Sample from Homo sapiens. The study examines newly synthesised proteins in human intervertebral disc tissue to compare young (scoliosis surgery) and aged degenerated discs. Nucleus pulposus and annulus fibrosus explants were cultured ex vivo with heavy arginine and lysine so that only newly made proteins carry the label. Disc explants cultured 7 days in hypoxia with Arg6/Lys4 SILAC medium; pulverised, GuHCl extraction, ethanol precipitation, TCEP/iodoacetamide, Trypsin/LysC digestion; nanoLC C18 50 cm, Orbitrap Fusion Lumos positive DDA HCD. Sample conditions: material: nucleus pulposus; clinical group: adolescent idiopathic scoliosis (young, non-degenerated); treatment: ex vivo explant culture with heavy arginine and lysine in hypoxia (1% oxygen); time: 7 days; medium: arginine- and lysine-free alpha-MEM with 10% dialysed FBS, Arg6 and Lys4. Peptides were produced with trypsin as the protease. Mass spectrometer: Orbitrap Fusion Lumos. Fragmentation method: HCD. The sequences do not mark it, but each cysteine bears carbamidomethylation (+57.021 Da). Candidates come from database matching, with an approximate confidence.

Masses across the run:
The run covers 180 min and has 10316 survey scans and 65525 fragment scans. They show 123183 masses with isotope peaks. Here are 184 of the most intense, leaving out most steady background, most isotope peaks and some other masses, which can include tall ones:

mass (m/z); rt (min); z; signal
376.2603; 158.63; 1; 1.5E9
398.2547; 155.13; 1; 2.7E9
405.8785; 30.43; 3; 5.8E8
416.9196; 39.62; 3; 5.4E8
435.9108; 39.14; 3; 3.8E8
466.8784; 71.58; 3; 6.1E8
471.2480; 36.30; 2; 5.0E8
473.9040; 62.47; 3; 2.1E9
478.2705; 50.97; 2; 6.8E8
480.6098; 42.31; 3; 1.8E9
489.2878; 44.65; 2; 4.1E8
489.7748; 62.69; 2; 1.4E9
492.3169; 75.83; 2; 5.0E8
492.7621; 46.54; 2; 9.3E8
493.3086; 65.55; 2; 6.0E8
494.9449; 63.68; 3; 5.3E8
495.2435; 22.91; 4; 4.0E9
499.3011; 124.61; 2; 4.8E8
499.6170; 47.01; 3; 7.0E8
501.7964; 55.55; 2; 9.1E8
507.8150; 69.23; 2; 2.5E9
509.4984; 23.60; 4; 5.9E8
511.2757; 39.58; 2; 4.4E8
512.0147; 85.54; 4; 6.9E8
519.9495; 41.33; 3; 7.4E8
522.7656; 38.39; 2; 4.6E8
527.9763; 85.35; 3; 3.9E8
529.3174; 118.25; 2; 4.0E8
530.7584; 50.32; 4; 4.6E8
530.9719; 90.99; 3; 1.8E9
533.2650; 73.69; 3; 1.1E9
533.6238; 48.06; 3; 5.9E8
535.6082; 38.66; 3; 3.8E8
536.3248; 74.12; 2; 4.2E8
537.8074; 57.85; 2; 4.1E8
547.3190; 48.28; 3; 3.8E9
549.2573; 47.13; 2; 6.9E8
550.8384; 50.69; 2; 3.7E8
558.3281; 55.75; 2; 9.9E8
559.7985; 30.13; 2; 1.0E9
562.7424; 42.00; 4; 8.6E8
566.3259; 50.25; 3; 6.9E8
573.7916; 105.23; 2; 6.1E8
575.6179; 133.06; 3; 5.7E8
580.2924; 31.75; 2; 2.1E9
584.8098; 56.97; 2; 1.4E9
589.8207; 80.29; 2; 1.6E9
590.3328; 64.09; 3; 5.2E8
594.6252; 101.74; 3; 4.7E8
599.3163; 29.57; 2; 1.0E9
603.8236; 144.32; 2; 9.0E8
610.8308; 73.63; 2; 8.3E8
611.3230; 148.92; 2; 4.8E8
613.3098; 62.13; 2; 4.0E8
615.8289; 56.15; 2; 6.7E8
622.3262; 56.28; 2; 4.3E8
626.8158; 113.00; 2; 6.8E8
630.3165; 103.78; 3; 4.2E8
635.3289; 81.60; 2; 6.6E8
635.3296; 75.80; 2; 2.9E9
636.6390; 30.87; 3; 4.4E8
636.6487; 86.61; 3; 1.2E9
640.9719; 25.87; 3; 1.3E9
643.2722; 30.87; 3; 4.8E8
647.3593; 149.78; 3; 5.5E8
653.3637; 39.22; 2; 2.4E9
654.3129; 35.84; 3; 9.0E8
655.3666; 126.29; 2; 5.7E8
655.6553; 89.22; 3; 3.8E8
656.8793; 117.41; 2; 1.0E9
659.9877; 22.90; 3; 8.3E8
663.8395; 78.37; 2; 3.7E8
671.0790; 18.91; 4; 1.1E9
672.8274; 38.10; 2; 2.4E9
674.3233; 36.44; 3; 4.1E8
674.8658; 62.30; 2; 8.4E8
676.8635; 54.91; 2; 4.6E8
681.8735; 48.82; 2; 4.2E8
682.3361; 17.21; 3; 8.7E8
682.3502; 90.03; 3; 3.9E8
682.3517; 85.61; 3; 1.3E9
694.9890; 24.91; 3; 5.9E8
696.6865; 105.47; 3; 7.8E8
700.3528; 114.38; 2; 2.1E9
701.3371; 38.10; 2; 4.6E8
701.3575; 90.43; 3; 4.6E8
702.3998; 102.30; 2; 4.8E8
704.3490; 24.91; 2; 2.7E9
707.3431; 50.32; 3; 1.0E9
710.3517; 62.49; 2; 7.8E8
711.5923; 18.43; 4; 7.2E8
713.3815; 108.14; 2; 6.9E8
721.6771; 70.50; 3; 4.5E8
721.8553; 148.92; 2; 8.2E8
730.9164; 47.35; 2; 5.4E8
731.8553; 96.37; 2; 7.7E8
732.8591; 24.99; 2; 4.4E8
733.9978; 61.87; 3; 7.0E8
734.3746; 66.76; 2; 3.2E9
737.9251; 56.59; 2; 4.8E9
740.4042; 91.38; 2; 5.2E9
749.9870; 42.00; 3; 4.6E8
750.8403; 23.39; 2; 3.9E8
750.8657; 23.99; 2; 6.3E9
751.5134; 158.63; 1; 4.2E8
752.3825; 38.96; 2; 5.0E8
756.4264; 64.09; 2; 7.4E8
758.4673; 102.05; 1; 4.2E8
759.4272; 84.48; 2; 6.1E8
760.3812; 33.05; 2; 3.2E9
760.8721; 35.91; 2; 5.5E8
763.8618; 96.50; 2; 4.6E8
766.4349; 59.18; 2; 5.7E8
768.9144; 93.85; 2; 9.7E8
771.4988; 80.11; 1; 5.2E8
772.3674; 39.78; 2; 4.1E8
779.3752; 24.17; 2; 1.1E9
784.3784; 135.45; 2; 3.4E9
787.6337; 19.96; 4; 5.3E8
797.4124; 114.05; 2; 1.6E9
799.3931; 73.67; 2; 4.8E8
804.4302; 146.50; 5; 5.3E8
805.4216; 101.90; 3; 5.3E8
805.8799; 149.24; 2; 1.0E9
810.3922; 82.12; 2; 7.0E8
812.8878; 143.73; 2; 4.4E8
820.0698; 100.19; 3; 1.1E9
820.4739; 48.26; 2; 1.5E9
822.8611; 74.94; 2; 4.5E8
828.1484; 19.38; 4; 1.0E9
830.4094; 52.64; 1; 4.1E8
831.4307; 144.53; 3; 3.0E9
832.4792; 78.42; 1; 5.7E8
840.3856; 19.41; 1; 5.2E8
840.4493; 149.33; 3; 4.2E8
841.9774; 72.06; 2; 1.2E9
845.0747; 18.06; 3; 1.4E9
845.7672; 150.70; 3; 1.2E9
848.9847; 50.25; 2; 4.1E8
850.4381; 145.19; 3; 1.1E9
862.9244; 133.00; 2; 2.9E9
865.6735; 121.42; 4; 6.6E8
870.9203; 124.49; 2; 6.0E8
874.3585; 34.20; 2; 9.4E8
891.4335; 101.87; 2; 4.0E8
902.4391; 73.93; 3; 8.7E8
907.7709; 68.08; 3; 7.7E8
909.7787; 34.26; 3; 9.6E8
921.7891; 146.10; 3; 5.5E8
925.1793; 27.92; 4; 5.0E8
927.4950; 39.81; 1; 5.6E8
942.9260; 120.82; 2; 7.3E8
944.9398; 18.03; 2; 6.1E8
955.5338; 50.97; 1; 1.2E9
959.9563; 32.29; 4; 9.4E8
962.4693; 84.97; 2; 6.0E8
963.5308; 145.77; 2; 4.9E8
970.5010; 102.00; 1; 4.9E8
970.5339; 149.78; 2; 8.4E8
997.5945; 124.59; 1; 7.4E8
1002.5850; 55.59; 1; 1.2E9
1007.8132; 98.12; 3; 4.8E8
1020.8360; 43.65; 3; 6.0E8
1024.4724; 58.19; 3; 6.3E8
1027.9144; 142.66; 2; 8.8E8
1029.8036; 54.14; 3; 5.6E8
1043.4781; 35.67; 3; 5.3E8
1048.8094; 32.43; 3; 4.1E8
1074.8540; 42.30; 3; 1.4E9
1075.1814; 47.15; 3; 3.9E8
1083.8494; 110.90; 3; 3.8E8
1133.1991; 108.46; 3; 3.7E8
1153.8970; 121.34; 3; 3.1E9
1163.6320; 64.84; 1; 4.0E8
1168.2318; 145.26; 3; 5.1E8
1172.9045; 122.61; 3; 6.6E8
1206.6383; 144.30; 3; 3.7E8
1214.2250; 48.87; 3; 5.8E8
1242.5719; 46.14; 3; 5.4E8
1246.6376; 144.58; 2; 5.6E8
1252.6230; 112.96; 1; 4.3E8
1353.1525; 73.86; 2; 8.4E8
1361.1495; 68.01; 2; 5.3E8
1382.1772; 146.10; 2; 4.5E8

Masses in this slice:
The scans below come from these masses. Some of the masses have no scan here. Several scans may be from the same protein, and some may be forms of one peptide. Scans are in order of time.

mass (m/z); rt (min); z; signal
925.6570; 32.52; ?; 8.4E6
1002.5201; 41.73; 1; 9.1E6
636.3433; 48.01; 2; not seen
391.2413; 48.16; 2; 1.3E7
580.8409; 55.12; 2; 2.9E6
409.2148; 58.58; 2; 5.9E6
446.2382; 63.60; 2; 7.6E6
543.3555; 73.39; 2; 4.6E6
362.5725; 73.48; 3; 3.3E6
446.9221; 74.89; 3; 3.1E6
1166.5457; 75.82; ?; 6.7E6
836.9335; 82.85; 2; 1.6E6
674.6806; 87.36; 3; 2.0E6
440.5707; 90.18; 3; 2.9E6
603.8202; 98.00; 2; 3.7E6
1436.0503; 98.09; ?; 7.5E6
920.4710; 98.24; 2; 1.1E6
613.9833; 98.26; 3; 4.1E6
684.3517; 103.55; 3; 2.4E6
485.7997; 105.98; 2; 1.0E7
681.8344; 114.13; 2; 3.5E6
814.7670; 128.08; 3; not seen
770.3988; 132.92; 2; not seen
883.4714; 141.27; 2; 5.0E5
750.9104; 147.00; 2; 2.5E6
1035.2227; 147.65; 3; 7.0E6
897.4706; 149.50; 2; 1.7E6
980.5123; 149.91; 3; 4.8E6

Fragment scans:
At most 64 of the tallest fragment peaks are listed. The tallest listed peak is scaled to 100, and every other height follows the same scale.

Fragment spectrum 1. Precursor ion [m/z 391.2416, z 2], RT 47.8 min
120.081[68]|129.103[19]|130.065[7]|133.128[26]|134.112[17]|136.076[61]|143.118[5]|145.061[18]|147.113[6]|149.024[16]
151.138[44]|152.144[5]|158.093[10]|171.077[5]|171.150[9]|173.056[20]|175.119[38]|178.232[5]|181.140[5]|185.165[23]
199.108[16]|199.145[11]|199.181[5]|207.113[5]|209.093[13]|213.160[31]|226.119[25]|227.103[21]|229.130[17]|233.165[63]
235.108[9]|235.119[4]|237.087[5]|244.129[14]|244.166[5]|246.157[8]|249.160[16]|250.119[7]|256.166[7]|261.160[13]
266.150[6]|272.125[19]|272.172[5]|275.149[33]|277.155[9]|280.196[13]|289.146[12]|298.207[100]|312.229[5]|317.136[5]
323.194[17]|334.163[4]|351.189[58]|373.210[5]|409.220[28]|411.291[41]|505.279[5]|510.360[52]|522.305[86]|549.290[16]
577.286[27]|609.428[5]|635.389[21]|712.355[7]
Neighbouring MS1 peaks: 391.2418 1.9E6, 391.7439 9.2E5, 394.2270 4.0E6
Ions assigned:
y1+ +K(+4) 151.138
y2+ +F 298.207
y3+ +L 411.291
y4+ +V 510.360
y5+ +V 609.428
b2+ +DG 173.056
b3+ +V 272.125
y1-H2O+ 133.128
y1-NH3+ 134.112
y2-H2O+ 280.196
a2+ 145.061
a3+ 244.129
internal GVV 256.166
internal VVL 312.229
F immonium 120.081
y1+ M+1 152.144
Call: DGVVLFK(+4)
Probability correct: 99%
Could also be: none found
Source protein: Protein disulfide-isomerase (P4HB, P07237)

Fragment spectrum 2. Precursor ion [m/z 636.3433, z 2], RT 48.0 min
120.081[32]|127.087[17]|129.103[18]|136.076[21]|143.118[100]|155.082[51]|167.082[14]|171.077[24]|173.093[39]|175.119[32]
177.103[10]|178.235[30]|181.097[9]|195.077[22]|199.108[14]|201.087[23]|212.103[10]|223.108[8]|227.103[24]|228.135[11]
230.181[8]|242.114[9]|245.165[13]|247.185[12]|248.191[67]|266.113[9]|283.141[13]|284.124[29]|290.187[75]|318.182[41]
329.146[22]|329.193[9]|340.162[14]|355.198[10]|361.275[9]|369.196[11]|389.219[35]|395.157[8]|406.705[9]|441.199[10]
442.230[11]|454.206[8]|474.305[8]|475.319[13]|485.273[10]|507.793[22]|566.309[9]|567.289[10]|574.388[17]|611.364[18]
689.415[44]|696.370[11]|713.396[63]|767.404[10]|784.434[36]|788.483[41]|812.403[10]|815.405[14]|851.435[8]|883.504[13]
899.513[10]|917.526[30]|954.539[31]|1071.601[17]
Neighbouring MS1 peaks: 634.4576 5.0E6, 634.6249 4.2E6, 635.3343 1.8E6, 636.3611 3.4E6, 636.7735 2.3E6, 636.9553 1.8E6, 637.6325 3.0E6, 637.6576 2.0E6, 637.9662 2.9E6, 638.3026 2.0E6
Ions assigned:
y2+ +PK(+4) 248.191
y3+ +L 361.275
y4+ +N 475.319
y5+ +V 574.388
y6+ +D 689.415
y7+ +V 788.483
y8+ +E 917.526
y9++ +P 507.793
y10+ +G 1071.601
b2+ +AE 201.087
y2-H2O+ 230.181
y8-H2O+ 899.513
a2+ 173.093
internal EGP-H2O 266.113
internal EGP 284.124
internal DVN 329.146
internal PEVD 441.199
internal DVNL 442.230
Call: AEGPEVDVNLPK(+4)
Probability correct: 99%
Could also be: none found
Source protein: Neuroblast differentiation-associated protein AHNAK (AHNAK, Q09666)

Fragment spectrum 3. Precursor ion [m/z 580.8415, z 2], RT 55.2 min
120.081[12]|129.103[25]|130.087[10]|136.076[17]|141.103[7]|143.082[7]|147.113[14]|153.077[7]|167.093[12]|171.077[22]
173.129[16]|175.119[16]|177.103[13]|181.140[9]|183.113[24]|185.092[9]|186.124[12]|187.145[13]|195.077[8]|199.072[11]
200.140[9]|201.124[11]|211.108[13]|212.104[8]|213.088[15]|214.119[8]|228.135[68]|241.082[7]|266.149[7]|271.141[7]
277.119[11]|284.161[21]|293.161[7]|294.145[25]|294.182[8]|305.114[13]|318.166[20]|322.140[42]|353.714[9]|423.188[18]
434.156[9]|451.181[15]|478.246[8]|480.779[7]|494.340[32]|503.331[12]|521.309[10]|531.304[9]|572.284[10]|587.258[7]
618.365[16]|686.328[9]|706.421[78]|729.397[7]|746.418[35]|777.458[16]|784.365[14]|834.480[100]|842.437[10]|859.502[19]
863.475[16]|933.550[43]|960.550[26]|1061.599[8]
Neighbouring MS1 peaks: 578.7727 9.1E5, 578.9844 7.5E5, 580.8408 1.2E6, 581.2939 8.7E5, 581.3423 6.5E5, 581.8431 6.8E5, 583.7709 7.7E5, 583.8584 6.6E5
Ions assigned:
y1+ +R(+6) 181.140
y4+ +VTL 494.340
y6+ +PD 706.421
y6++ 353.714
y7+ +A 777.458
y8+ +G 834.480
y9+ +V 933.550
b2+ +LN 228.135
b2-NH3+ 211.108
a2+ 200.140
internal NVG 271.141
Call: LNVGAPDVTLR(+6)
Probability correct: 99%
Could also be: none found
Source protein: Neuroblast differentiation-associated protein AHNAK (AHNAK, Q09666)

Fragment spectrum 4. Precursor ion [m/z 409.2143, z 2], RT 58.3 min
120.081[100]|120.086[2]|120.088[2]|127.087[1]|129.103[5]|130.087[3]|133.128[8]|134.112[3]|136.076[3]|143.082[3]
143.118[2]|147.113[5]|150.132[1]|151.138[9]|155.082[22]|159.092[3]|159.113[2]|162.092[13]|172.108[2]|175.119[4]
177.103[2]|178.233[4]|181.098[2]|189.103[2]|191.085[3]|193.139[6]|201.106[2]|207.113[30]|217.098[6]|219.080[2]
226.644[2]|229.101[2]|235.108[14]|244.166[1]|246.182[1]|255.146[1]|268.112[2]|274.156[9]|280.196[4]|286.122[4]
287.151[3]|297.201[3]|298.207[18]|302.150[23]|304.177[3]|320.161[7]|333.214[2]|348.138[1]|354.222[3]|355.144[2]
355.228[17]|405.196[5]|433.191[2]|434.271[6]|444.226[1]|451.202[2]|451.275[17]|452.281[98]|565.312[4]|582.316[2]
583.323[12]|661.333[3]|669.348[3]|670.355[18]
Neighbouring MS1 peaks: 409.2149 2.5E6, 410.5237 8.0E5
Ions assigned:
y1+ +K(+4) 151.138
y2+ +F 298.207
y3+ +G 355.228
y4+ +P 452.281
y4++ 226.644
y5+ +M 583.323
y6+ +S 670.355
b2+ +FS 235.108
y1-H2O+ 133.128
y1-NH3+ 134.112
y2-H2O+ 280.196
y4-H2O+ 434.271
b2-H2O+ 217.098
b3-H2O+ 348.138
a2+ 207.113
internal PG-CO 127.087
internal PG 155.082
internal SM-CO 191.085
internal MP-CO 201.106
internal SM 219.080
internal MP 229.101
internal MPG 286.122
internal PGF 302.150
internal MPGF 433.191
F immonium 120.081
Call: FSMPGFK(+4)
Probability correct: 99%
Could also be: none found
Source protein: Neuroblast differentiation-associated protein AHNAK (AHNAK, Q09666)

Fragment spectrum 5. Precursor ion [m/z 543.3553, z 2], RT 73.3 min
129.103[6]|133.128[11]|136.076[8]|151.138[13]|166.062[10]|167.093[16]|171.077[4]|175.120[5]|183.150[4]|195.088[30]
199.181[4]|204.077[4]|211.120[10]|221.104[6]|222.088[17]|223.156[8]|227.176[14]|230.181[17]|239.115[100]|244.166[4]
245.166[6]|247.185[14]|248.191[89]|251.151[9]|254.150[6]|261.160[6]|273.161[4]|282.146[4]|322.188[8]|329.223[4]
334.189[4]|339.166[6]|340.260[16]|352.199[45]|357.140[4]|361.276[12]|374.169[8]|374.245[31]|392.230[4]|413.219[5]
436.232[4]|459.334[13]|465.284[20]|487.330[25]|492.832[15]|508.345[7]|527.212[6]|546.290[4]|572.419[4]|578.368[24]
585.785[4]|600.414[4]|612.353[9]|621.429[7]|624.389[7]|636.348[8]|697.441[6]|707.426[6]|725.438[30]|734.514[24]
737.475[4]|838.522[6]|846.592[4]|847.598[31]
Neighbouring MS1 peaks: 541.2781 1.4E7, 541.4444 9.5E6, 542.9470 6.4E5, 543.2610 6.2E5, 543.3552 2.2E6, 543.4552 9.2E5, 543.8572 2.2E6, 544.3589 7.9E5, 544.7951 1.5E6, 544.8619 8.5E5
Ions assigned:
y1+ +K(+4) 151.138
y2+ +P 248.191
y3+ +L 361.276
y4+ +F 508.345
y5+ +L 621.429
y6+ +L 734.514
y7+ +I 847.598
y8++ +H 492.832
b2+ +TH 239.115
b3+ +I 352.199
b4+ +L 465.284
b5+ +L 578.368
b6+ +F 725.438
b7+ +L 838.522
y1-H2O+ 133.128
y2-H2O+ 230.181
b2-H2O+ 221.104
b3-H2O+ 334.189
b6-H2O+ 707.426
a2+ 211.120
a6+ 697.441
internal IL-CO 199.181
internal HI-CO 223.156
internal IL 227.176
internal HI 251.151
internal LF 261.160
internal ILL 340.260
internal LLF 374.245
internal ILLF 487.330
Call: THILLFLPK(+4)
Probability correct: 99%
Could also be: none found
Source protein: Protein disulfide-isomerase (P4HB, P07237)

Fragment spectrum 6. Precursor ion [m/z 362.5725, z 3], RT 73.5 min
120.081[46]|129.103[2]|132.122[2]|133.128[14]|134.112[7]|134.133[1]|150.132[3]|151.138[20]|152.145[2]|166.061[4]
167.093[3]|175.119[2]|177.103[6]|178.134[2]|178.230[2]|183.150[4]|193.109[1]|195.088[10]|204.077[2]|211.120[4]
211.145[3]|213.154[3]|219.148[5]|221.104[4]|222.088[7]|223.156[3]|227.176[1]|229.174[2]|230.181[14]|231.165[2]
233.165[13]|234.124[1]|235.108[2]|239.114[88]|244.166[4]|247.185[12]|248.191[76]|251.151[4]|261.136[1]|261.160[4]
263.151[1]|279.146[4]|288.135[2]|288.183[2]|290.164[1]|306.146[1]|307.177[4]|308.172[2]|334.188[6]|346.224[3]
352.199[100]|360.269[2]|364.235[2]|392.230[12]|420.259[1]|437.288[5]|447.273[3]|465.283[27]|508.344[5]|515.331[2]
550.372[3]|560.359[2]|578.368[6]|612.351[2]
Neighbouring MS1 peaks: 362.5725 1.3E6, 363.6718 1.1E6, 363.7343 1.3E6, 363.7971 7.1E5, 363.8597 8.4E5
The same neutral mass as scan 5, in a different charge state and at about the same time. Shared peaks include scan 5's b2+, b3+, b4+, b5+, y1+, y2+ and y4+.
Ions assigned:
y1+ +K(+4) 151.138
y2+ +P 248.191
y4+ +FL 508.344
b2+ +TH 239.114
b3+ +I 352.199
b4+ +L 465.283
b5+ +L 578.368
y1-H2O+ 133.128
y1-NH3+ 134.112
y2-H2O+ 230.181
y2-NH3+ 231.165
b2-H2O+ 221.104
b3-H2O+ 334.188
b4-H2O+ 447.273
b5-H2O+ 560.359
a2+ 211.120
a4+ 437.288
a5+ 550.372
internal LP-CO 183.150
internal LP 211.145
internal HI-CO 223.156
internal IL 227.176
internal LF-CO 233.165
internal HI 251.151
internal LF 261.160
internal HIL 364.235
F immonium 120.081
Call: THILLFLPK(+4)
Probability correct: 99%
Could also be: none found
Source protein: Protein disulfide-isomerase (P4HB, P07237)

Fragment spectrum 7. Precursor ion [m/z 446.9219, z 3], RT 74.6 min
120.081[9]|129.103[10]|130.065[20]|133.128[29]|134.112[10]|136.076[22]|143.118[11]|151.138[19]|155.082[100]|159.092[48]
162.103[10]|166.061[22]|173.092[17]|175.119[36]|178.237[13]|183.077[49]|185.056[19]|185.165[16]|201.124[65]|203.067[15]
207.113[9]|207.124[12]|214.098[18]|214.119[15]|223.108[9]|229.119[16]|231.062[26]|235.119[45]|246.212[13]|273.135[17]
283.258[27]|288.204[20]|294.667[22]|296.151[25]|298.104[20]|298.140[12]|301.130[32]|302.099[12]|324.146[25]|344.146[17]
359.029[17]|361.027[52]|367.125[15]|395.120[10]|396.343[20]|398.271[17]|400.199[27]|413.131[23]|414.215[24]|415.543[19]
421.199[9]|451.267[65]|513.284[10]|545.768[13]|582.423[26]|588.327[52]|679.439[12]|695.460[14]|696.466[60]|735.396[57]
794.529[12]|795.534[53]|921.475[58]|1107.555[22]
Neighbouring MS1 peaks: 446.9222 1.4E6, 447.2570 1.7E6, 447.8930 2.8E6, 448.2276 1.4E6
Ions assigned:
y1+ +K(+4) 151.138
y2+ +K(+4) 283.258
y3+ +L 396.343
y4+ +W 582.423
y5+ +N 696.466
y6+ +V 795.534
y6++ 398.271
y1-H2O+ 133.128
y1-NH3+ 134.112
y5-NH3+ 679.439
b2-H2O+ 183.077
b3-H2O+ 298.104
b4-H2O+ 413.131
a2+ 173.092
internal ADD 302.099
internal DDI 344.146
internal VNW 400.199
internal NWL 414.215
internal IVNW 513.284
W immonium 159.092
Call: EADDIVNWLK(+4)K(+4)
Probability correct: 99%
Could also be: none found
Source protein: Protein disulfide-isomerase (P4HB, P07237)

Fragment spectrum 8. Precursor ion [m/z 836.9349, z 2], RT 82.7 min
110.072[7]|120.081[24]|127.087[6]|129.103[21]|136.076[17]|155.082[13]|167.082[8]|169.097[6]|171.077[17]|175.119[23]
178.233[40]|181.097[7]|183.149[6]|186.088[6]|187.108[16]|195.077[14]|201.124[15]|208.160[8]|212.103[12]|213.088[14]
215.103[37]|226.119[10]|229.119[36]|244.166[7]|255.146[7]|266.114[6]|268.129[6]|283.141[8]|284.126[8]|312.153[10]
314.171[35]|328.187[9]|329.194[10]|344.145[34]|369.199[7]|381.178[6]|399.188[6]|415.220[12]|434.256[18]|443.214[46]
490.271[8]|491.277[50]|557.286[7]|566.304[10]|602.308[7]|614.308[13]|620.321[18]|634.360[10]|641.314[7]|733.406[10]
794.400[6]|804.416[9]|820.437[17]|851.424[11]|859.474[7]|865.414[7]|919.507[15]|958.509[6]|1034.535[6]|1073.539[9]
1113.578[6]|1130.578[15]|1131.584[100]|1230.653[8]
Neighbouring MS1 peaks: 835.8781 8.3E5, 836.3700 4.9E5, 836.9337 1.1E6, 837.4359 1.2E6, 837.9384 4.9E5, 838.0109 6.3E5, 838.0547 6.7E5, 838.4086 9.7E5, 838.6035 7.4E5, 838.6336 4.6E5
Ions assigned:
y2+ +GK(+4) 208.160
y4+ +PE 434.256
y5+ +G 491.277
y6+ +E 620.321
y7+ +L 733.406
y8+ +S 820.437
y9+ +V 919.507
y10+ +D 1034.535
y11+ +P 1131.584
y12+ +V 1230.653
b2+ +VD 215.103
b3+ +V 314.171
b4+ +E 443.214
y6-H2O+ 602.308
y11-H2O+ 1113.578
y11-H2O++ 557.286
a2+ 187.108
a4+ 415.220
internal GP-CO 127.087
internal GP 155.082
internal SL 201.124
internal PD 213.088
internal VE 229.119
internal EGP-H2O 266.114
internal EGP 284.126
internal VEV 328.187
internal DVE 344.145
internal PDVS 399.188
internal PDVSLE 641.314
Call: VDVEVPDVSLEGPEGK(+4)
Probability correct: 99%
Could also be: none found
Source protein: Neuroblast differentiation-associated protein AHNAK (AHNAK, Q09666)

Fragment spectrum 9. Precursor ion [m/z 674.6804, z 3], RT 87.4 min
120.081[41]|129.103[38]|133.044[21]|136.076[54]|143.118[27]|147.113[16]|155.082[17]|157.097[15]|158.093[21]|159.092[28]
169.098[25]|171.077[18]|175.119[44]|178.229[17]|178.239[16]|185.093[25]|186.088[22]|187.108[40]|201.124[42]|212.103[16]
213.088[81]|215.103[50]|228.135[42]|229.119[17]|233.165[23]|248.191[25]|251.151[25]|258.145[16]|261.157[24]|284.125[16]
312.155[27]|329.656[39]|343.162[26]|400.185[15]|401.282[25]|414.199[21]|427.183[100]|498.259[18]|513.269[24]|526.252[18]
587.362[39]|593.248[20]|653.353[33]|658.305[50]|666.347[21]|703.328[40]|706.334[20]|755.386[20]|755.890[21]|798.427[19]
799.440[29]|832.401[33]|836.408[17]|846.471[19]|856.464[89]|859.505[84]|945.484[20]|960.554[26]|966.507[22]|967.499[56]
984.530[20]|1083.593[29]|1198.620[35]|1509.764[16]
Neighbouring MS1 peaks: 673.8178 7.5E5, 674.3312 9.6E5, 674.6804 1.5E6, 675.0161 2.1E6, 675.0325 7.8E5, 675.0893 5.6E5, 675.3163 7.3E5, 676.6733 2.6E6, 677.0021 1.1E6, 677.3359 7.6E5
Ions assigned:
y3+ +HLK(+4) 401.282
y4+ +W 587.362
y6+ +PD 799.440
y7+ +G 856.464
y8+ +Q 984.530
y9+ +V 1083.593
y10+ +D 1198.620
y13+ +PDV 1509.764
y13++ 755.386
b2+ +VD 215.103
b5+ +INA 513.269
y8-H2O+ 966.507
y8-NH3+ 967.499
a2+ 187.108
internal APD 284.125
internal PDV 312.155
internal DIN 343.162
internal DVQG 400.185
internal DINA 414.199
internal PDVD 427.183
internal PDVDV 526.252
W immonium 159.092
y13++ M+1 755.890
Call: VDINAPDVDVQGPDWHLK(+4)
Probability correct: 99%
Could also be: none found
Source protein: Neuroblast differentiation-associated protein AHNAK (AHNAK, Q09666)

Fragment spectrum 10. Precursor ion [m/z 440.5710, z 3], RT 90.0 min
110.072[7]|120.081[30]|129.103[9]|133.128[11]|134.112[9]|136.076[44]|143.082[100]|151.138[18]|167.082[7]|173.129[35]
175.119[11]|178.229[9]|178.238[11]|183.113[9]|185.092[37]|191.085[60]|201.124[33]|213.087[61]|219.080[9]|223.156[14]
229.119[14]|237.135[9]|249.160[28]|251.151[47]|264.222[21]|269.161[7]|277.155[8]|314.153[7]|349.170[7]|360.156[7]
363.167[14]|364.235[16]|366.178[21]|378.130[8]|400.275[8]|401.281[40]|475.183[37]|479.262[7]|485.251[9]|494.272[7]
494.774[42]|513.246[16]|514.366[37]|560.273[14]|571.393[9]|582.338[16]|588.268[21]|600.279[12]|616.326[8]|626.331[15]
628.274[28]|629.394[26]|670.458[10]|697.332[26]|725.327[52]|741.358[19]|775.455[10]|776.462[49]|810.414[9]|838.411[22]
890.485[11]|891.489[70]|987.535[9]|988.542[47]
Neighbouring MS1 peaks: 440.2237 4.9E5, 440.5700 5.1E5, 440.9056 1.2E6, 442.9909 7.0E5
Ions assigned:
y1+ +K(+4) 151.138
y2+ +L 264.222
y3+ +H 401.281
y4+ +L 514.366
y5+ +D 629.394
y6+ +F 776.462
y7+ +D 891.489
y8+ +P 988.542
y8++ 494.774
b2+ +IS 201.124
y1-H2O+ 133.128
y1-NH3+ 134.112
b2-H2O+ 183.113
b3-H2O+ 314.153
a2+ 173.129
internal PDF 360.156
internal LHL 364.235
internal DLH 366.178
internal DFD 378.130
internal PDFD 475.183
internal DLHL 479.262
internal FDLH 513.246
internal PDFDL 588.268
internal PDFDLH 725.327
H immonium 110.072
F immonium 120.081
Call: ISMPDFDLHLK(+4)
Probability correct: 99%
Could also be: none found
Source protein: Neuroblast differentiation-associated protein AHNAK (AHNAK, Q09666)

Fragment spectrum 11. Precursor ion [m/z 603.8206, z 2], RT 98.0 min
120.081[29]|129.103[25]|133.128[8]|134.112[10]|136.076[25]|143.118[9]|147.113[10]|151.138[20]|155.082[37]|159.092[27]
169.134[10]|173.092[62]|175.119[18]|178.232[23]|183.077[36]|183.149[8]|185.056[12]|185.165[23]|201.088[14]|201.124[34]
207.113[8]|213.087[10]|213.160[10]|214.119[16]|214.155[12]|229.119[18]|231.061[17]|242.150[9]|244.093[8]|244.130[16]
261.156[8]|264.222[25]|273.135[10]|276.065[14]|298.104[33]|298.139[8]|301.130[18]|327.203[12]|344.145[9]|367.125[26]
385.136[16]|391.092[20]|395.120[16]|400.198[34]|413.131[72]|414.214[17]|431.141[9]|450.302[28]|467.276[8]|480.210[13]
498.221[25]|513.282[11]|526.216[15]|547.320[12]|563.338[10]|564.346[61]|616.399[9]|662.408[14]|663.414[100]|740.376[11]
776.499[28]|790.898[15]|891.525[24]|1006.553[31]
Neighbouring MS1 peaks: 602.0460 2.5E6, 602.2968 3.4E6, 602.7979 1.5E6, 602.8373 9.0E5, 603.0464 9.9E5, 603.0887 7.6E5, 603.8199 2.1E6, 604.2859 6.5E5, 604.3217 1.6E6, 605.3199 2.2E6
Relative to scan 7, the neutral mass is about 132.12 Da lighter. The peaks in common include that scan's y1+. Moved by the same mass: that scan's y3+ to 264.222 (y2+ here), y4+ to 450.302 (y3+ here), y5+ to 564.346 (y4+ here), y6+ to 663.414 (y5+ here).
Ions assigned:
y1+ +K(+4) 151.138
y2+ +L 264.222
y3+ +W 450.302
y4+ +N 564.346
y5+ +V 663.414
y6+ +I 776.499
y7+ +D 891.525
y8+ +D 1006.553
b2+ +EA 201.088
b4+ +DD 431.141
y1-H2O+ 133.128
y1-NH3+ 134.112
y4-NH3+ 547.320
b2-H2O+ 183.077
b3-H2O+ 298.104
b4-H2O+ 413.131
b5-H2O+ 526.216
a2+ 173.092
internal IV-CO 185.165
internal DI-CO 201.124
internal IV 213.160
internal VN 214.119
internal DI 229.119
internal DD 231.061
internal NW-CO 273.135
internal NW 301.130
internal IVN 327.203
internal DDI 344.145
internal VNW 400.198
internal NWL 414.214
internal IVNW 513.282
W immonium 159.092
Call: EADDIVNWLK(+4)
Probability correct: 99%
Could also be: none found
Source protein: Protein disulfide-isomerase (P4HB, P07237)

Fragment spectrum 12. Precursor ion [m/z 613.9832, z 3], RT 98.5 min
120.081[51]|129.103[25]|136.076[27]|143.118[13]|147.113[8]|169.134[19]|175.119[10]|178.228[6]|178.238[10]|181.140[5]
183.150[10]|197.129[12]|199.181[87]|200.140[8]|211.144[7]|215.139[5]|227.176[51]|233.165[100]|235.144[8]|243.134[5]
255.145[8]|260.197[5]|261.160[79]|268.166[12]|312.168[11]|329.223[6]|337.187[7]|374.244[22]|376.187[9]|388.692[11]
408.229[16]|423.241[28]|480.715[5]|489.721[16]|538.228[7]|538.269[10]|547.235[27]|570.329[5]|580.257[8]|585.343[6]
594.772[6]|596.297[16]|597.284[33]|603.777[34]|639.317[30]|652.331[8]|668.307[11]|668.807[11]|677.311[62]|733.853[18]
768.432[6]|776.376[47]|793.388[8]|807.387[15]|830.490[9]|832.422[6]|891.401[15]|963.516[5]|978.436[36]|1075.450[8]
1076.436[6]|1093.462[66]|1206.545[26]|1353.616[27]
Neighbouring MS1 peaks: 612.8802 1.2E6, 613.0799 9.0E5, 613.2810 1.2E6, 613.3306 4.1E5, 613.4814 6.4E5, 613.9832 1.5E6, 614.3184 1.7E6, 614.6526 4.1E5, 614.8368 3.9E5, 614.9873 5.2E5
Ions assigned:
y1+ +R(+6) 181.140
y3+ +NQ 423.241
y4+ +D 538.269
y5+ +T 639.317
y6+ +H 776.376
y6++ 388.692
y7+ +D 891.401
y8+ +S 978.436
y8++ 489.721
y9+ +D 1093.462
y9++ 547.235
y10+ +I 1206.545
y10++ 603.777
y11+ +F 1353.616
y11++ 677.311
y12++ +I 733.853
y13++ +F 807.387
b2+ +IL 227.176
b3+ +F 374.244
y8-H2O++ 480.715
y9-H2O+ 1075.450
y9-NH3+ 1076.436
y9-H2O++ 538.228
y10-H2O++ 594.772
y11-H2O++ 668.307
a2+ 199.181
internal LF-CO 233.165
internal LF 261.160
internal FID 376.187
internal FIF 408.229
F immonium 120.081
y11-H2O++ M+1 668.807
Call: ILFIFIDSDHTDNQR(+6)
Probability correct: 99%
Could also be: none found
Source protein: Protein disulfide-isomerase (P4HB, P07237)

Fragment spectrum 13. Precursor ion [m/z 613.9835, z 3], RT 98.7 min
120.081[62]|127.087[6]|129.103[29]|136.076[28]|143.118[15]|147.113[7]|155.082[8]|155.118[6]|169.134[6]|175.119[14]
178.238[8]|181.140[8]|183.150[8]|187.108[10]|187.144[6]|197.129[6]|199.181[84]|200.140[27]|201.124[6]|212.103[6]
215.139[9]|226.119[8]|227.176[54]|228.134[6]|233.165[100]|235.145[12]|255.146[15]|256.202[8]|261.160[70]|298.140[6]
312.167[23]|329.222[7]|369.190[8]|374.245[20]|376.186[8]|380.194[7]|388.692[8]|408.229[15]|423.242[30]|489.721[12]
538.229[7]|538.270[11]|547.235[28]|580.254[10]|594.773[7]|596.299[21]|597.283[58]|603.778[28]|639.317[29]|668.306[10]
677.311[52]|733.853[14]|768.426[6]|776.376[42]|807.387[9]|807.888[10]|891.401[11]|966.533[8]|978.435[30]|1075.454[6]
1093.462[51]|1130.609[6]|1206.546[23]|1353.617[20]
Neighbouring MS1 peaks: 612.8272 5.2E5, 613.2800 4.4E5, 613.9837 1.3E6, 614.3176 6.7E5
The same precursor as scan 12 and at about the same time. Shared peaks include that scan's y9+, y9++, y10+, y10++, y11+, y11++, y12++ and y13++.
Ions assigned:
y1+ +R(+6) 181.140
y3+ +NQ 423.242
y4+ +D 538.270
y5+ +T 639.317
y6+ +H 776.376
y6++ 388.692
y7+ +D 891.401
y8+ +S 978.435
y8++ 489.721
y9+ +D 1093.462
y9++ 547.235
y10+ +I 1206.546
y10++ 603.778
y11+ +F 1353.617
y11++ 677.311
y12++ +I 733.853
y13++ +F 807.387
b2+ +IL 227.176
b3+ +F 374.245
y9-H2O+ 1075.454
y9-H2O++ 538.229
y10-H2O++ 594.773
y11-H2O++ 668.306
a2+ 199.181
internal LF-CO 233.165
internal LF 261.160
internal FID 376.186
internal FIF 408.229
F immonium 120.081
y13++ M+1 807.888
Call: ILFIFIDSDHTDNQR(+6)
Probability correct: 99%
Could also be: none found
Source protein: Protein disulfide-isomerase (P4HB, P07237)

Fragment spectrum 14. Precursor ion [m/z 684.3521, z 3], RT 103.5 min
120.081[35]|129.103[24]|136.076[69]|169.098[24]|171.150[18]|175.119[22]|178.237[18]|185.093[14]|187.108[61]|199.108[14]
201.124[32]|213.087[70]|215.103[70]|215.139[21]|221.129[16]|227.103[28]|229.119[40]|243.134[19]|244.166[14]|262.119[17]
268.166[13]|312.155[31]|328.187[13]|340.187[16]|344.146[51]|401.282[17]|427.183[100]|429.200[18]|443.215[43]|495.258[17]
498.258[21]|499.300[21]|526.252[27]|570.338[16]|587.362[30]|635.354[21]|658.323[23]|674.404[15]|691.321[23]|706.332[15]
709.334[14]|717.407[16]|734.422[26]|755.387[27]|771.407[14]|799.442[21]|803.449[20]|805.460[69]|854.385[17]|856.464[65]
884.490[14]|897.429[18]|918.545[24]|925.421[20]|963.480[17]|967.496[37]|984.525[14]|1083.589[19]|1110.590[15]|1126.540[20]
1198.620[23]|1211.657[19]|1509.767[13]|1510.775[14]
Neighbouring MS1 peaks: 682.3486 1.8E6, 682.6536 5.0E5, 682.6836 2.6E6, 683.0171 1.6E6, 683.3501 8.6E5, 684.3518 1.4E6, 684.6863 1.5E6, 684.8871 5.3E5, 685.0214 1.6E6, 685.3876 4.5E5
Ions assigned:
y3+ +HLK(+4) 401.282
y4+ +W 587.362
y6+ +PD 799.442
y7+ +G 856.464
y8+ +Q 984.525
y9+ +V 1083.589
y10+ +D 1198.620
y13+ +PDV 1509.767
y13++ 755.387
b2+ +VD 215.103
b3+ +I 328.187
b4+ +D 443.215
y4-NH3+ 570.338
y8-NH3+ 967.496
a2+ 187.108
internal DVP 312.155
internal DID 344.146
internal DVPD 427.183
internal DVDV 429.200
internal PDVDV 526.252
y13+ M+1 1510.775
Call: VDIDVPDVDVQGPDWHLK(+4)
Probability correct: 99%
Could also be: none found
Source protein: Neuroblast differentiation-associated protein AHNAK (AHNAK, Q09666)

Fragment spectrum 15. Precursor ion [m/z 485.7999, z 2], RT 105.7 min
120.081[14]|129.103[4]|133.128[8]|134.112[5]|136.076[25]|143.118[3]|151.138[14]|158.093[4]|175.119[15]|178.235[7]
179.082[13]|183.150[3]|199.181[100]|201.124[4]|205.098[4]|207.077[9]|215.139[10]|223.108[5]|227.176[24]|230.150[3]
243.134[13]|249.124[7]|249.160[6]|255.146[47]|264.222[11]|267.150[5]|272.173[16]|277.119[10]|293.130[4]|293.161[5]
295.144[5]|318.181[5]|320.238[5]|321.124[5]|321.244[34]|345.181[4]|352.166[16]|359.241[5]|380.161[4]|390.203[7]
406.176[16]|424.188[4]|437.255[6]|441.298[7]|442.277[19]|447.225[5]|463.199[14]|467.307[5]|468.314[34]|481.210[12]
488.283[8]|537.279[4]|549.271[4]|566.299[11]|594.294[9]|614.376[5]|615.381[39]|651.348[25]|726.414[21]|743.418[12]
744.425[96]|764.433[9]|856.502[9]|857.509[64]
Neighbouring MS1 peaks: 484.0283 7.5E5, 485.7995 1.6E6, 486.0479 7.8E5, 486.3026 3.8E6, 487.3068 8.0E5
Ions assigned:
y1+ +K(+4) 151.138
y2+ +L 264.222
y3+ +G 321.244
y4+ +F 468.314
y5+ +F 615.381
y6+ +E 744.425
y7+ +L 857.509
b2+ +IL 227.176
y1-H2O+ 133.128
y1-NH3+ 134.112
y6-H2O+ 726.414
a2+ 199.181
internal FG 205.098
internal LE-CO 215.139
internal LE 243.134
internal EF-CO 249.124
internal FF-CO 267.150
internal EF 277.119
internal FF 295.144
internal FGL 318.181
internal FFG 352.166
internal LEF 390.203
internal EFF-H2O 406.176
internal EFF 424.188
internal EFFG 481.210
F immonium 120.081
Call: ILEFFGLK(+4)
Probability correct: 99%
Could also be: none found
Source protein: Protein disulfide-isomerase (P4HB, P07237)

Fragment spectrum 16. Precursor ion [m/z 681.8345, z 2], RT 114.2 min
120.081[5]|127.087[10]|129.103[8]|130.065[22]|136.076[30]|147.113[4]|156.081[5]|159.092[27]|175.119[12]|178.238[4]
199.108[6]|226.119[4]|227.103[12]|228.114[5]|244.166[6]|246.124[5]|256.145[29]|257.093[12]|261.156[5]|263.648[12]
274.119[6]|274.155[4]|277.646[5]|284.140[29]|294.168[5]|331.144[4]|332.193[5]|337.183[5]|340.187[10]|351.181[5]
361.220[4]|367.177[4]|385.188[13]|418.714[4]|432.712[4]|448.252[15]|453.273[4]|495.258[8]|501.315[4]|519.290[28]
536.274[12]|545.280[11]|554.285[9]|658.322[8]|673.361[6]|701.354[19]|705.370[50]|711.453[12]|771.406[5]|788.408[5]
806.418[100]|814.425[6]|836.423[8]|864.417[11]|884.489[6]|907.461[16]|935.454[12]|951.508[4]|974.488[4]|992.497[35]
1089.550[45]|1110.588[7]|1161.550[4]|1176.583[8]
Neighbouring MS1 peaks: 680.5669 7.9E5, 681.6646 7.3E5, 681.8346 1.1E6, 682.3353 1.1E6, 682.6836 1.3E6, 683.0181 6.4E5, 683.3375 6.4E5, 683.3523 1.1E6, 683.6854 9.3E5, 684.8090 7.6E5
Ions assigned:
y1+ +R 175.119
y3+ +SV 361.220
y4+ +S 448.252
y5+ +A 519.290
y6+ +W 705.370
y7+ +T 806.418
y8+ +W 992.497
y9+ +P 1089.550
y9++ 545.280
y10+ +S 1176.583
b2+ +WS 274.119
y7-H2O+ 788.408
y8-H2O+ 974.488
y9-H2O++ 536.274
a2+ 246.124
internal PW-CO 256.145
internal PW 284.140
internal PWT-H2O 367.177
internal PWT 385.188
W immonium 159.092
Call: WSPWTWASSVR
Probability correct: 99%
Could also be: none found
Source protein: Semaphorin-3C (SEMA3C, Q99985)
Another precursor seems to contribute: RHPYFYAPELLYYANK (3+, m/z 682.35): y1+ 147.113, y2+ 261.156, b2+ 294.168, y3+ 332.193, y4+ 495.258, b4+ 554.285, y5+ 658.322, b5+ 701.354, y6+ 771.406, b6+ 864.417, y7+ 884.489, b7+ 935.454, y9+ 1110.588, b9+ 1161.550

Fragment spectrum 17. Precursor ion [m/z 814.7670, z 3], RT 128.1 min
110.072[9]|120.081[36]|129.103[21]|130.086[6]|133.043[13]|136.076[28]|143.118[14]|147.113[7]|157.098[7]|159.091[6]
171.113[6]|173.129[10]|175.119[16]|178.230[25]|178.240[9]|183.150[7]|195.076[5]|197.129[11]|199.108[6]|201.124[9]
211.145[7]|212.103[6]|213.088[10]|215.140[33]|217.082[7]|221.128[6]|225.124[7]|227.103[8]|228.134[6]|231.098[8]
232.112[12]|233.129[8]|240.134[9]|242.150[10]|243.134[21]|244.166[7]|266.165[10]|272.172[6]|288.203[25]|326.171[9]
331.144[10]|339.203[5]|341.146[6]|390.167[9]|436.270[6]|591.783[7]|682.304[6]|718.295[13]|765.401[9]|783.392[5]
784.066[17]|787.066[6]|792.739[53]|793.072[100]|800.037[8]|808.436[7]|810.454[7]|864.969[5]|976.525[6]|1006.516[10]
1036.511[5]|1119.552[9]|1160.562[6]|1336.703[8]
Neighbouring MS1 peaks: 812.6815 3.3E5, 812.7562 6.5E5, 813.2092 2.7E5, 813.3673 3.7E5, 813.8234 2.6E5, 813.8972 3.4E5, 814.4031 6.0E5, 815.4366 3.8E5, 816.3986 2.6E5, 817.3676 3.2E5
Ions assigned:
y2+ +DK(+4) 266.165
y4+ +AV 436.270
y7+ +DVD 765.401
y15++ 808.436
y16++ +L 864.969
b2+ +EL 243.134
b2-H2O+ 225.124
a2+ 215.140
F immonium 120.081
Call: ELLQTELSGFLDAQK(+4)DVDAVDK(+4)
Probability correct: 65%
Could also be: none of these (prob. 35%)
Source protein: Protein S100-A1 (S100A1, P23297), if the peptide is right

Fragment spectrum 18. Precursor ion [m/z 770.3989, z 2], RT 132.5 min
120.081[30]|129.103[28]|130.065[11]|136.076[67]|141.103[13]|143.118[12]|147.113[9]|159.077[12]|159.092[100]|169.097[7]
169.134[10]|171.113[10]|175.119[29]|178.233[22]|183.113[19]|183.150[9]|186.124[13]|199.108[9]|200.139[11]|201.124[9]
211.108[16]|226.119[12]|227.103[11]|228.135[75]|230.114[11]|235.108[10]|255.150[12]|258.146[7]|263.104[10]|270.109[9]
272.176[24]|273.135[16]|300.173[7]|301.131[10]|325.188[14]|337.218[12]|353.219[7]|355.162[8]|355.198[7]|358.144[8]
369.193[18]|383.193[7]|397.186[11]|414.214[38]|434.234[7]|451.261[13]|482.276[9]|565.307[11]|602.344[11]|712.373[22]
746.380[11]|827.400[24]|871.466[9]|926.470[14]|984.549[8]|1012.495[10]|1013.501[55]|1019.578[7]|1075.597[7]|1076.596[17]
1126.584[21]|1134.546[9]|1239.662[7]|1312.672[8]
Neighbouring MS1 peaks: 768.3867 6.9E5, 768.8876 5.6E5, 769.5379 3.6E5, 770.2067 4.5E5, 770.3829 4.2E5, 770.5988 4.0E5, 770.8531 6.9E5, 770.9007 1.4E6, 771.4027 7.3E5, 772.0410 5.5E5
Ions assigned:
y2+ +WK(+4) 337.218
y3+ +N 451.261
y4+ +N 565.307
y5+ +F 712.373
y6+ +D 827.400
y7+ +V 926.470
y8+ +S 1013.501
y9+ +L 1126.584
y10+ +W 1312.672
b2+ +LN 228.135
b3+ +W 414.214
y3-NH3+ 434.234
b2-NH3+ 211.108
b3-NH3+ 397.186
a2+ 200.139
internal LS-H2O 183.113
internal LS 201.124
internal DF-CO 235.108
internal DF 263.104
internal WL-CO 272.176
internal NW-CO 273.135
internal WL 300.173
internal NW 301.131
F immonium 120.081
W immonium 159.092
Call: LNWLSVDFNNWK(+4)
Probability correct: 99%
Could also be: none found
Source protein: Prostaglandin E synthase 3 (PTGES3, Q15185)

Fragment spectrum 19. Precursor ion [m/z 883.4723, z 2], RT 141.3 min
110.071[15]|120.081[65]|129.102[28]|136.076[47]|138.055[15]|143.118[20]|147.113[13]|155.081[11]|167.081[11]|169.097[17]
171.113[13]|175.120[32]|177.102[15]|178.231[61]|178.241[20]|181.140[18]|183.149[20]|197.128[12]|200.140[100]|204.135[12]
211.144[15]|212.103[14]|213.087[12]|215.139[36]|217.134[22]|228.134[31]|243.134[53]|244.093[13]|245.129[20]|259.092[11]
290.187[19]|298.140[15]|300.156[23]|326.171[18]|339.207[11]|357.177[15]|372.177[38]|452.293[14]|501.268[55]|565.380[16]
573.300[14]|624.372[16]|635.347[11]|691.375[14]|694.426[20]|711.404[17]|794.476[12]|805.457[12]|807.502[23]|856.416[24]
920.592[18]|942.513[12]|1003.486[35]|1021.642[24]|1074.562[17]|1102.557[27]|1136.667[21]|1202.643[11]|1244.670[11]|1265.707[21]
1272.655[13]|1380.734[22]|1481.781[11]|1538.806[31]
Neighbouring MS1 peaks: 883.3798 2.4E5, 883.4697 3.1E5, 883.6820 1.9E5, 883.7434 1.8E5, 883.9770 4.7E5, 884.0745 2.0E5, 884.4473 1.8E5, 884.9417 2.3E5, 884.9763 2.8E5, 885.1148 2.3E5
Ions assigned:
y6+ 624.372
y8+ +AV 794.476
b2+ +LE 243.134
b3+ +E 372.177
a2+ 215.139
Call: LEEMINELAVAMTAVK(+4)
Probability correct: 25%
Could also be: none of these (prob. 75%)
Source protein: Transmembrane emp24 domain-containing protein 2 (TMED2, Q15363), if the peptide is right

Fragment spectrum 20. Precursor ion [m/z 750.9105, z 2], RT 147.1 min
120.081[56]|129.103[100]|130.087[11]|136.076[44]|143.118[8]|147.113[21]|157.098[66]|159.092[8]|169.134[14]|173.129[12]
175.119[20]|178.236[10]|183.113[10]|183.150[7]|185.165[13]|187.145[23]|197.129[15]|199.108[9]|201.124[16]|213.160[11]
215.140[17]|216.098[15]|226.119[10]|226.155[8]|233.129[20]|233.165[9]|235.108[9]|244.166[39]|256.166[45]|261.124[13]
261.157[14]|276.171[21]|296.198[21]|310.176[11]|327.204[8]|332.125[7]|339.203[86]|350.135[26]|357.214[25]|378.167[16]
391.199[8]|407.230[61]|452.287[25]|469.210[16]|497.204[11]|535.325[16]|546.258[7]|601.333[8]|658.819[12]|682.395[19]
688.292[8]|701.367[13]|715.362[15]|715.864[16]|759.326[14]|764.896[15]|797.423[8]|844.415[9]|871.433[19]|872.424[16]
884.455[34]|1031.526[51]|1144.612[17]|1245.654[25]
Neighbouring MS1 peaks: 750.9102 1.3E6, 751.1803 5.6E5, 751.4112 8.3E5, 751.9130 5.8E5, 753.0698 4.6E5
Ions assigned:
y1+ +K 147.113
y2+ +Y 310.176
y3+ +P 407.230
y4+ +K 535.325
y5+ +F 682.395
y6+ +D 797.423
y7+ +S 884.455
y8+ +F 1031.526
y9+ +L 1144.612
y10+ +T 1245.654
b1+ +(carb)-I 157.098
b2+ +V 256.166
b3+ +T 357.214
y1-NH3+ 130.087
b3-H2O+ 339.203
b4-H2O+ 452.287
a1+ 129.103
internal VT-CO 173.129
internal VT-H2O 183.113
internal TL-CO 187.145
internal TL-H2O 197.129
internal VT 201.124
internal TL 215.140
internal KP 226.155
internal PY-CO 233.129
internal FS 235.108
internal PY 261.124
internal FK 276.171
internal FSD-H2O 332.125
internal FSD 350.135
internal DFK 391.199
internal FSDF 497.204
F immonium 120.081
Y immonium 136.076
Call: (carb)-IVTLFSDFKPYK
Probability correct: 90%
Could also be: none found
Source protein: CD109 antigen (CD109, Q6YHK3)

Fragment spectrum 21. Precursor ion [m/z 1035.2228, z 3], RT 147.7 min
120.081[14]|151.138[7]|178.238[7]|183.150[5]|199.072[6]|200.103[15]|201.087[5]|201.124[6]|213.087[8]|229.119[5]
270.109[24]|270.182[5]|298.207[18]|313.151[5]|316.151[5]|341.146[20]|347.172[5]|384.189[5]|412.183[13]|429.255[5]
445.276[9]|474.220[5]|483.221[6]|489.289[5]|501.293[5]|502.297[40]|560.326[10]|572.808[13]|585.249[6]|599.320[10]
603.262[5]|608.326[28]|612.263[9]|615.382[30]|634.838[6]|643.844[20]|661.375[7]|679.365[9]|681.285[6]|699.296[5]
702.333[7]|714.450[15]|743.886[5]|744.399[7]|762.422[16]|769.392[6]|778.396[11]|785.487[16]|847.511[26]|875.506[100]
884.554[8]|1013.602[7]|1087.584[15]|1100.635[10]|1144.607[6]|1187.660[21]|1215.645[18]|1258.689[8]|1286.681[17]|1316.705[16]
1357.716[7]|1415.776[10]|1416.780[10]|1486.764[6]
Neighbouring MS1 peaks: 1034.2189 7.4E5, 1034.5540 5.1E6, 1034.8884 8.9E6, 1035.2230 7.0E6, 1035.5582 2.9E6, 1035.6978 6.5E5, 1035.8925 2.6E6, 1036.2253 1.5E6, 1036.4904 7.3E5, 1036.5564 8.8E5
Ions assigned:
b5+ 489.289
b6+ +A 560.326
b7+ +T 661.375
b8+ +T 762.422
b9+ +L 875.506
b11+ +PD 1087.584
b12+ +G 1144.607
b12++ 572.808
b13+ +A 1215.645
b13++ 608.326
b14+ +A 1286.681
b14++ 643.844
b15+ +A 1357.716
b15++ 679.365
b16+ +E 1486.764
b16++ 743.886
b9-H2O++ 429.255
b13-H2O++ 599.320
b14-H2O++ 634.838
b17-H2O++ 778.396
a9+ 847.511
a14+ 1258.689
internal GAA 200.103
internal AE 201.087
internal SL 201.124
internal PD 213.087
internal VE 229.119
internal PDG 270.109
internal VAV 270.182
internal VES 316.151
internal PDGA 341.146
internal PDGAA 412.183
internal PDGAAA 483.221
F immonium 120.081
Call: R(+6)TGPAATTLPDGAAAESLVESSEVAVIGFFK(+6)
Probability correct: 90%
Could also be: none found
Source protein: Protein disulfide-isomerase (P4HB, P07237)

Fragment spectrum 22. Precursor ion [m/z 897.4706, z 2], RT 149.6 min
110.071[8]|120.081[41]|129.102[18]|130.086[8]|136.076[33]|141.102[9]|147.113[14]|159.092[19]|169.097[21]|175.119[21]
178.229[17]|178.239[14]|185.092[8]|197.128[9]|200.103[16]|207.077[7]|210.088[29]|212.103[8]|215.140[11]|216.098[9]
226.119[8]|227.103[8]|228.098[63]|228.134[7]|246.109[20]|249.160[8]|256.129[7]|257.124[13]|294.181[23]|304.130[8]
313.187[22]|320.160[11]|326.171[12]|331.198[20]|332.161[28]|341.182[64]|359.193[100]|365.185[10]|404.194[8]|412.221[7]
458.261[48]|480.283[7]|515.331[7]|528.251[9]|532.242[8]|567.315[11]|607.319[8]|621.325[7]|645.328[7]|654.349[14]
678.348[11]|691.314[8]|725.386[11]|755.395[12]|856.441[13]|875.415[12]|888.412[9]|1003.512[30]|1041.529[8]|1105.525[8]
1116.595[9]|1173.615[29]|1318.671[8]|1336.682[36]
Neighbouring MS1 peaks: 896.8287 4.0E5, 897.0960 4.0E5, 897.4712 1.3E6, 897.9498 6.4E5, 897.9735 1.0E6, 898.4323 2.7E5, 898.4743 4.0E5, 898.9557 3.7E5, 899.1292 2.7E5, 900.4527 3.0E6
Ions assigned:
y1+ +K 147.113
y2+ +F 294.181
y4+ +SV 480.283
y5+ +S 567.315
y6+ +S 654.349
y7+ +T 755.395
y8+ +T 856.441
y9+ +F 1003.512
y10+ +I 1116.595
y11+ +G 1173.615
y12+ +Y 1336.682
b2+ +(carb)-TT 246.109
b3+ +L 359.193
b4+ +V 458.261
b5+ +Y 621.325
b6+ +G 678.348
y1-H2O+ 129.102
y1-NH3+ 130.086
y12-H2O+ 1318.671
b2-H2O+ 228.098
b3-H2O+ 341.182
a3+ 331.198
internal TL-H2O 197.128
internal TL 215.140
internal VYG 320.160
F immonium 120.081
Y immonium 136.076
Call: (carb)-TTLVYGIFTTSSSVFK
Probability correct: 90%
Could also be: none found
Source protein: Semaphorin-3C (SEMA3C, Q99985)

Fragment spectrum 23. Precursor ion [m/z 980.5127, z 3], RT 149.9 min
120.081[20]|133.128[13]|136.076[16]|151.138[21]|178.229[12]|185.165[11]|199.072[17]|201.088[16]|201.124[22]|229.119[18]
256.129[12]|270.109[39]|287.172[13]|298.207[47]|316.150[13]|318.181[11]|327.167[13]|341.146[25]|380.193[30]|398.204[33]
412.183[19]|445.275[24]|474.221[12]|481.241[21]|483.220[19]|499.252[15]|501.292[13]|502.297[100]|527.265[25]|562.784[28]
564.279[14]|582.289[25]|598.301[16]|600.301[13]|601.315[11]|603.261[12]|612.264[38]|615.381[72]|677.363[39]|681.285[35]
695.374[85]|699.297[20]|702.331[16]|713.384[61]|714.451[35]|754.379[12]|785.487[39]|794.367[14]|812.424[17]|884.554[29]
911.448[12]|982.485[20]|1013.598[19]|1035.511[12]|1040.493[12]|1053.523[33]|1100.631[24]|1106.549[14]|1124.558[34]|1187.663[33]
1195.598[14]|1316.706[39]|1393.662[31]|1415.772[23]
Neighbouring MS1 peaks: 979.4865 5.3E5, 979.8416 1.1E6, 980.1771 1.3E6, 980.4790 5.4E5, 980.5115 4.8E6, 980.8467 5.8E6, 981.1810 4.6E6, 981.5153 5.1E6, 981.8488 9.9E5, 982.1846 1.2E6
Ions assigned:
y1+ +K(+4) 151.138
y2+ +F 298.207
y3+ +F 445.275
y4+ +G 502.297
y5+ +I 615.381
y6+ +V 714.451
y7+ +A 785.487
y8+ +V 884.554
y9+ +E 1013.598
y10+ +S 1100.631
y11+ +S 1187.663
y12+ +E 1316.706
y13+ +V 1415.772
b3+ +TGP 256.129
b4+ +A 327.167
b5+ +A 398.204
b6+ +T 499.252
b7+ +T 600.301
b8+ +L 713.384
b11+ +PDG 982.485
b12+ +A 1053.523
b13+ +A 1124.558
b14+ +A 1195.598
y1-H2O+ 133.128
b5-H2O+ 380.193
b6-H2O+ 481.241
b7-H2O+ 582.289
b8-H2O+ 695.374
b12-H2O+ 1035.511
b13-H2O+ 1106.549
b16-H2O+ 1393.662
internal AE 201.088
internal SL 201.124
internal VE 229.119
internal PDG 270.109
internal VES 316.150
internal IGF 318.181
internal PDGA 341.146
internal PDGAA 412.183
internal PDGAAA 483.220
F immonium 120.081
Call: TGPAATTLPDGAAAESLVESSEVAVIGFFK(+4)
Probability correct: 99%
Could also be: none found
Source protein: Protein disulfide-isomerase (P4HB, P07237)

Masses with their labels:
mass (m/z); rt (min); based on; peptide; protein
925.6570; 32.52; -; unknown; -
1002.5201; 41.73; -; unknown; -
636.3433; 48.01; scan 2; AEGPEVDVNLPK(+4); AHNAK
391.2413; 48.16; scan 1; DGVVLFK(+4); P4HB
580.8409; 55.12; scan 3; LNVGAPDVTLR(+6); AHNAK
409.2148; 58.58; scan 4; FSMPGFK(+4); AHNAK
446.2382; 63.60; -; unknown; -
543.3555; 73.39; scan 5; THILLFLPK(+4); P4HB
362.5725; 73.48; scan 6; THILLFLPK(+4); P4HB
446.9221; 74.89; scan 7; EADDIVNWLK(+4)K(+4); P4HB
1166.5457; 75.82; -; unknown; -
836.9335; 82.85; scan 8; VDVEVPDVSLEGPEGK(+4); AHNAK
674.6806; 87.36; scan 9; VDINAPDVDVQGPDWHLK(+4); AHNAK
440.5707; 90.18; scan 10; ISMPDFDLHLK(+4); AHNAK
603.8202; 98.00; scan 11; EADDIVNWLK(+4); P4HB
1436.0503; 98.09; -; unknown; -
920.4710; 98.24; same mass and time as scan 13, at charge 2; ILFIFIDSDHTDNQR(+6); P4HB
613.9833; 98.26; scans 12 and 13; ILFIFIDSDHTDNQR(+6); P4HB
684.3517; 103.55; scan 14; VDIDVPDVDVQGPDWHLK(+4); AHNAK
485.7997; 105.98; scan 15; ILEFFGLK(+4); P4HB
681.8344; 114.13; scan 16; WSPWTWASSVR; SEMA3C
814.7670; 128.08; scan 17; ELLQTELSGFLDAQK(+4)DVDAVDK(+4) (uncertain); S100A1, if the peptide is right
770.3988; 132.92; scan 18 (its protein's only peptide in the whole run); LNWLSVDFNNWK(+4); PTGES3 (rests on one peptide)
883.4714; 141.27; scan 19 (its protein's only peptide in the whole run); LEEMINELAVAMTAVK(+4) (only a guess); TMED2, if the peptide is right (rests on one peptide)
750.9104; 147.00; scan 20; (carb)-IVTLFSDFKPYK; CD109
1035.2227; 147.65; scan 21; R(+6)TGPAATTLPDGAAAESLVESSEVAVIGFFK(+6); P4HB
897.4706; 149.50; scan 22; (carb)-TTLVYGIFTTSSSVFK; SEMA3C
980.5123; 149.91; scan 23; TGPAATTLPDGAAAESLVESSEVAVIGFFK(+4); P4HB

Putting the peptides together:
- Scans 1, 5, 6, 7, 11, 12, 13, 15, 21 and 23: 8 peptides of Protein disulfide-isomerase (P4HB, P07237). These scans cover residues 121-162, 201-207, 255-263 and 286-308 of its 508 residues.
- Scans 2, 3, 4, 8, 9, 10 and 14: 7 peptides of Neuroblast differentiation-associated protein AHNAK (AHNAK, Q09666). These scans cover residues 764-775, 885-891, 1290-1305, 2579-2589, 3132-3149, 4170-4187 and 5356-5366 of its 5890 residues.
- Scans 16 and 22: 2 peptides of Semaphorin-3C (SEMA3C, Q99985). These scans cover residues 318-333 and 674-684 of its 751 residues.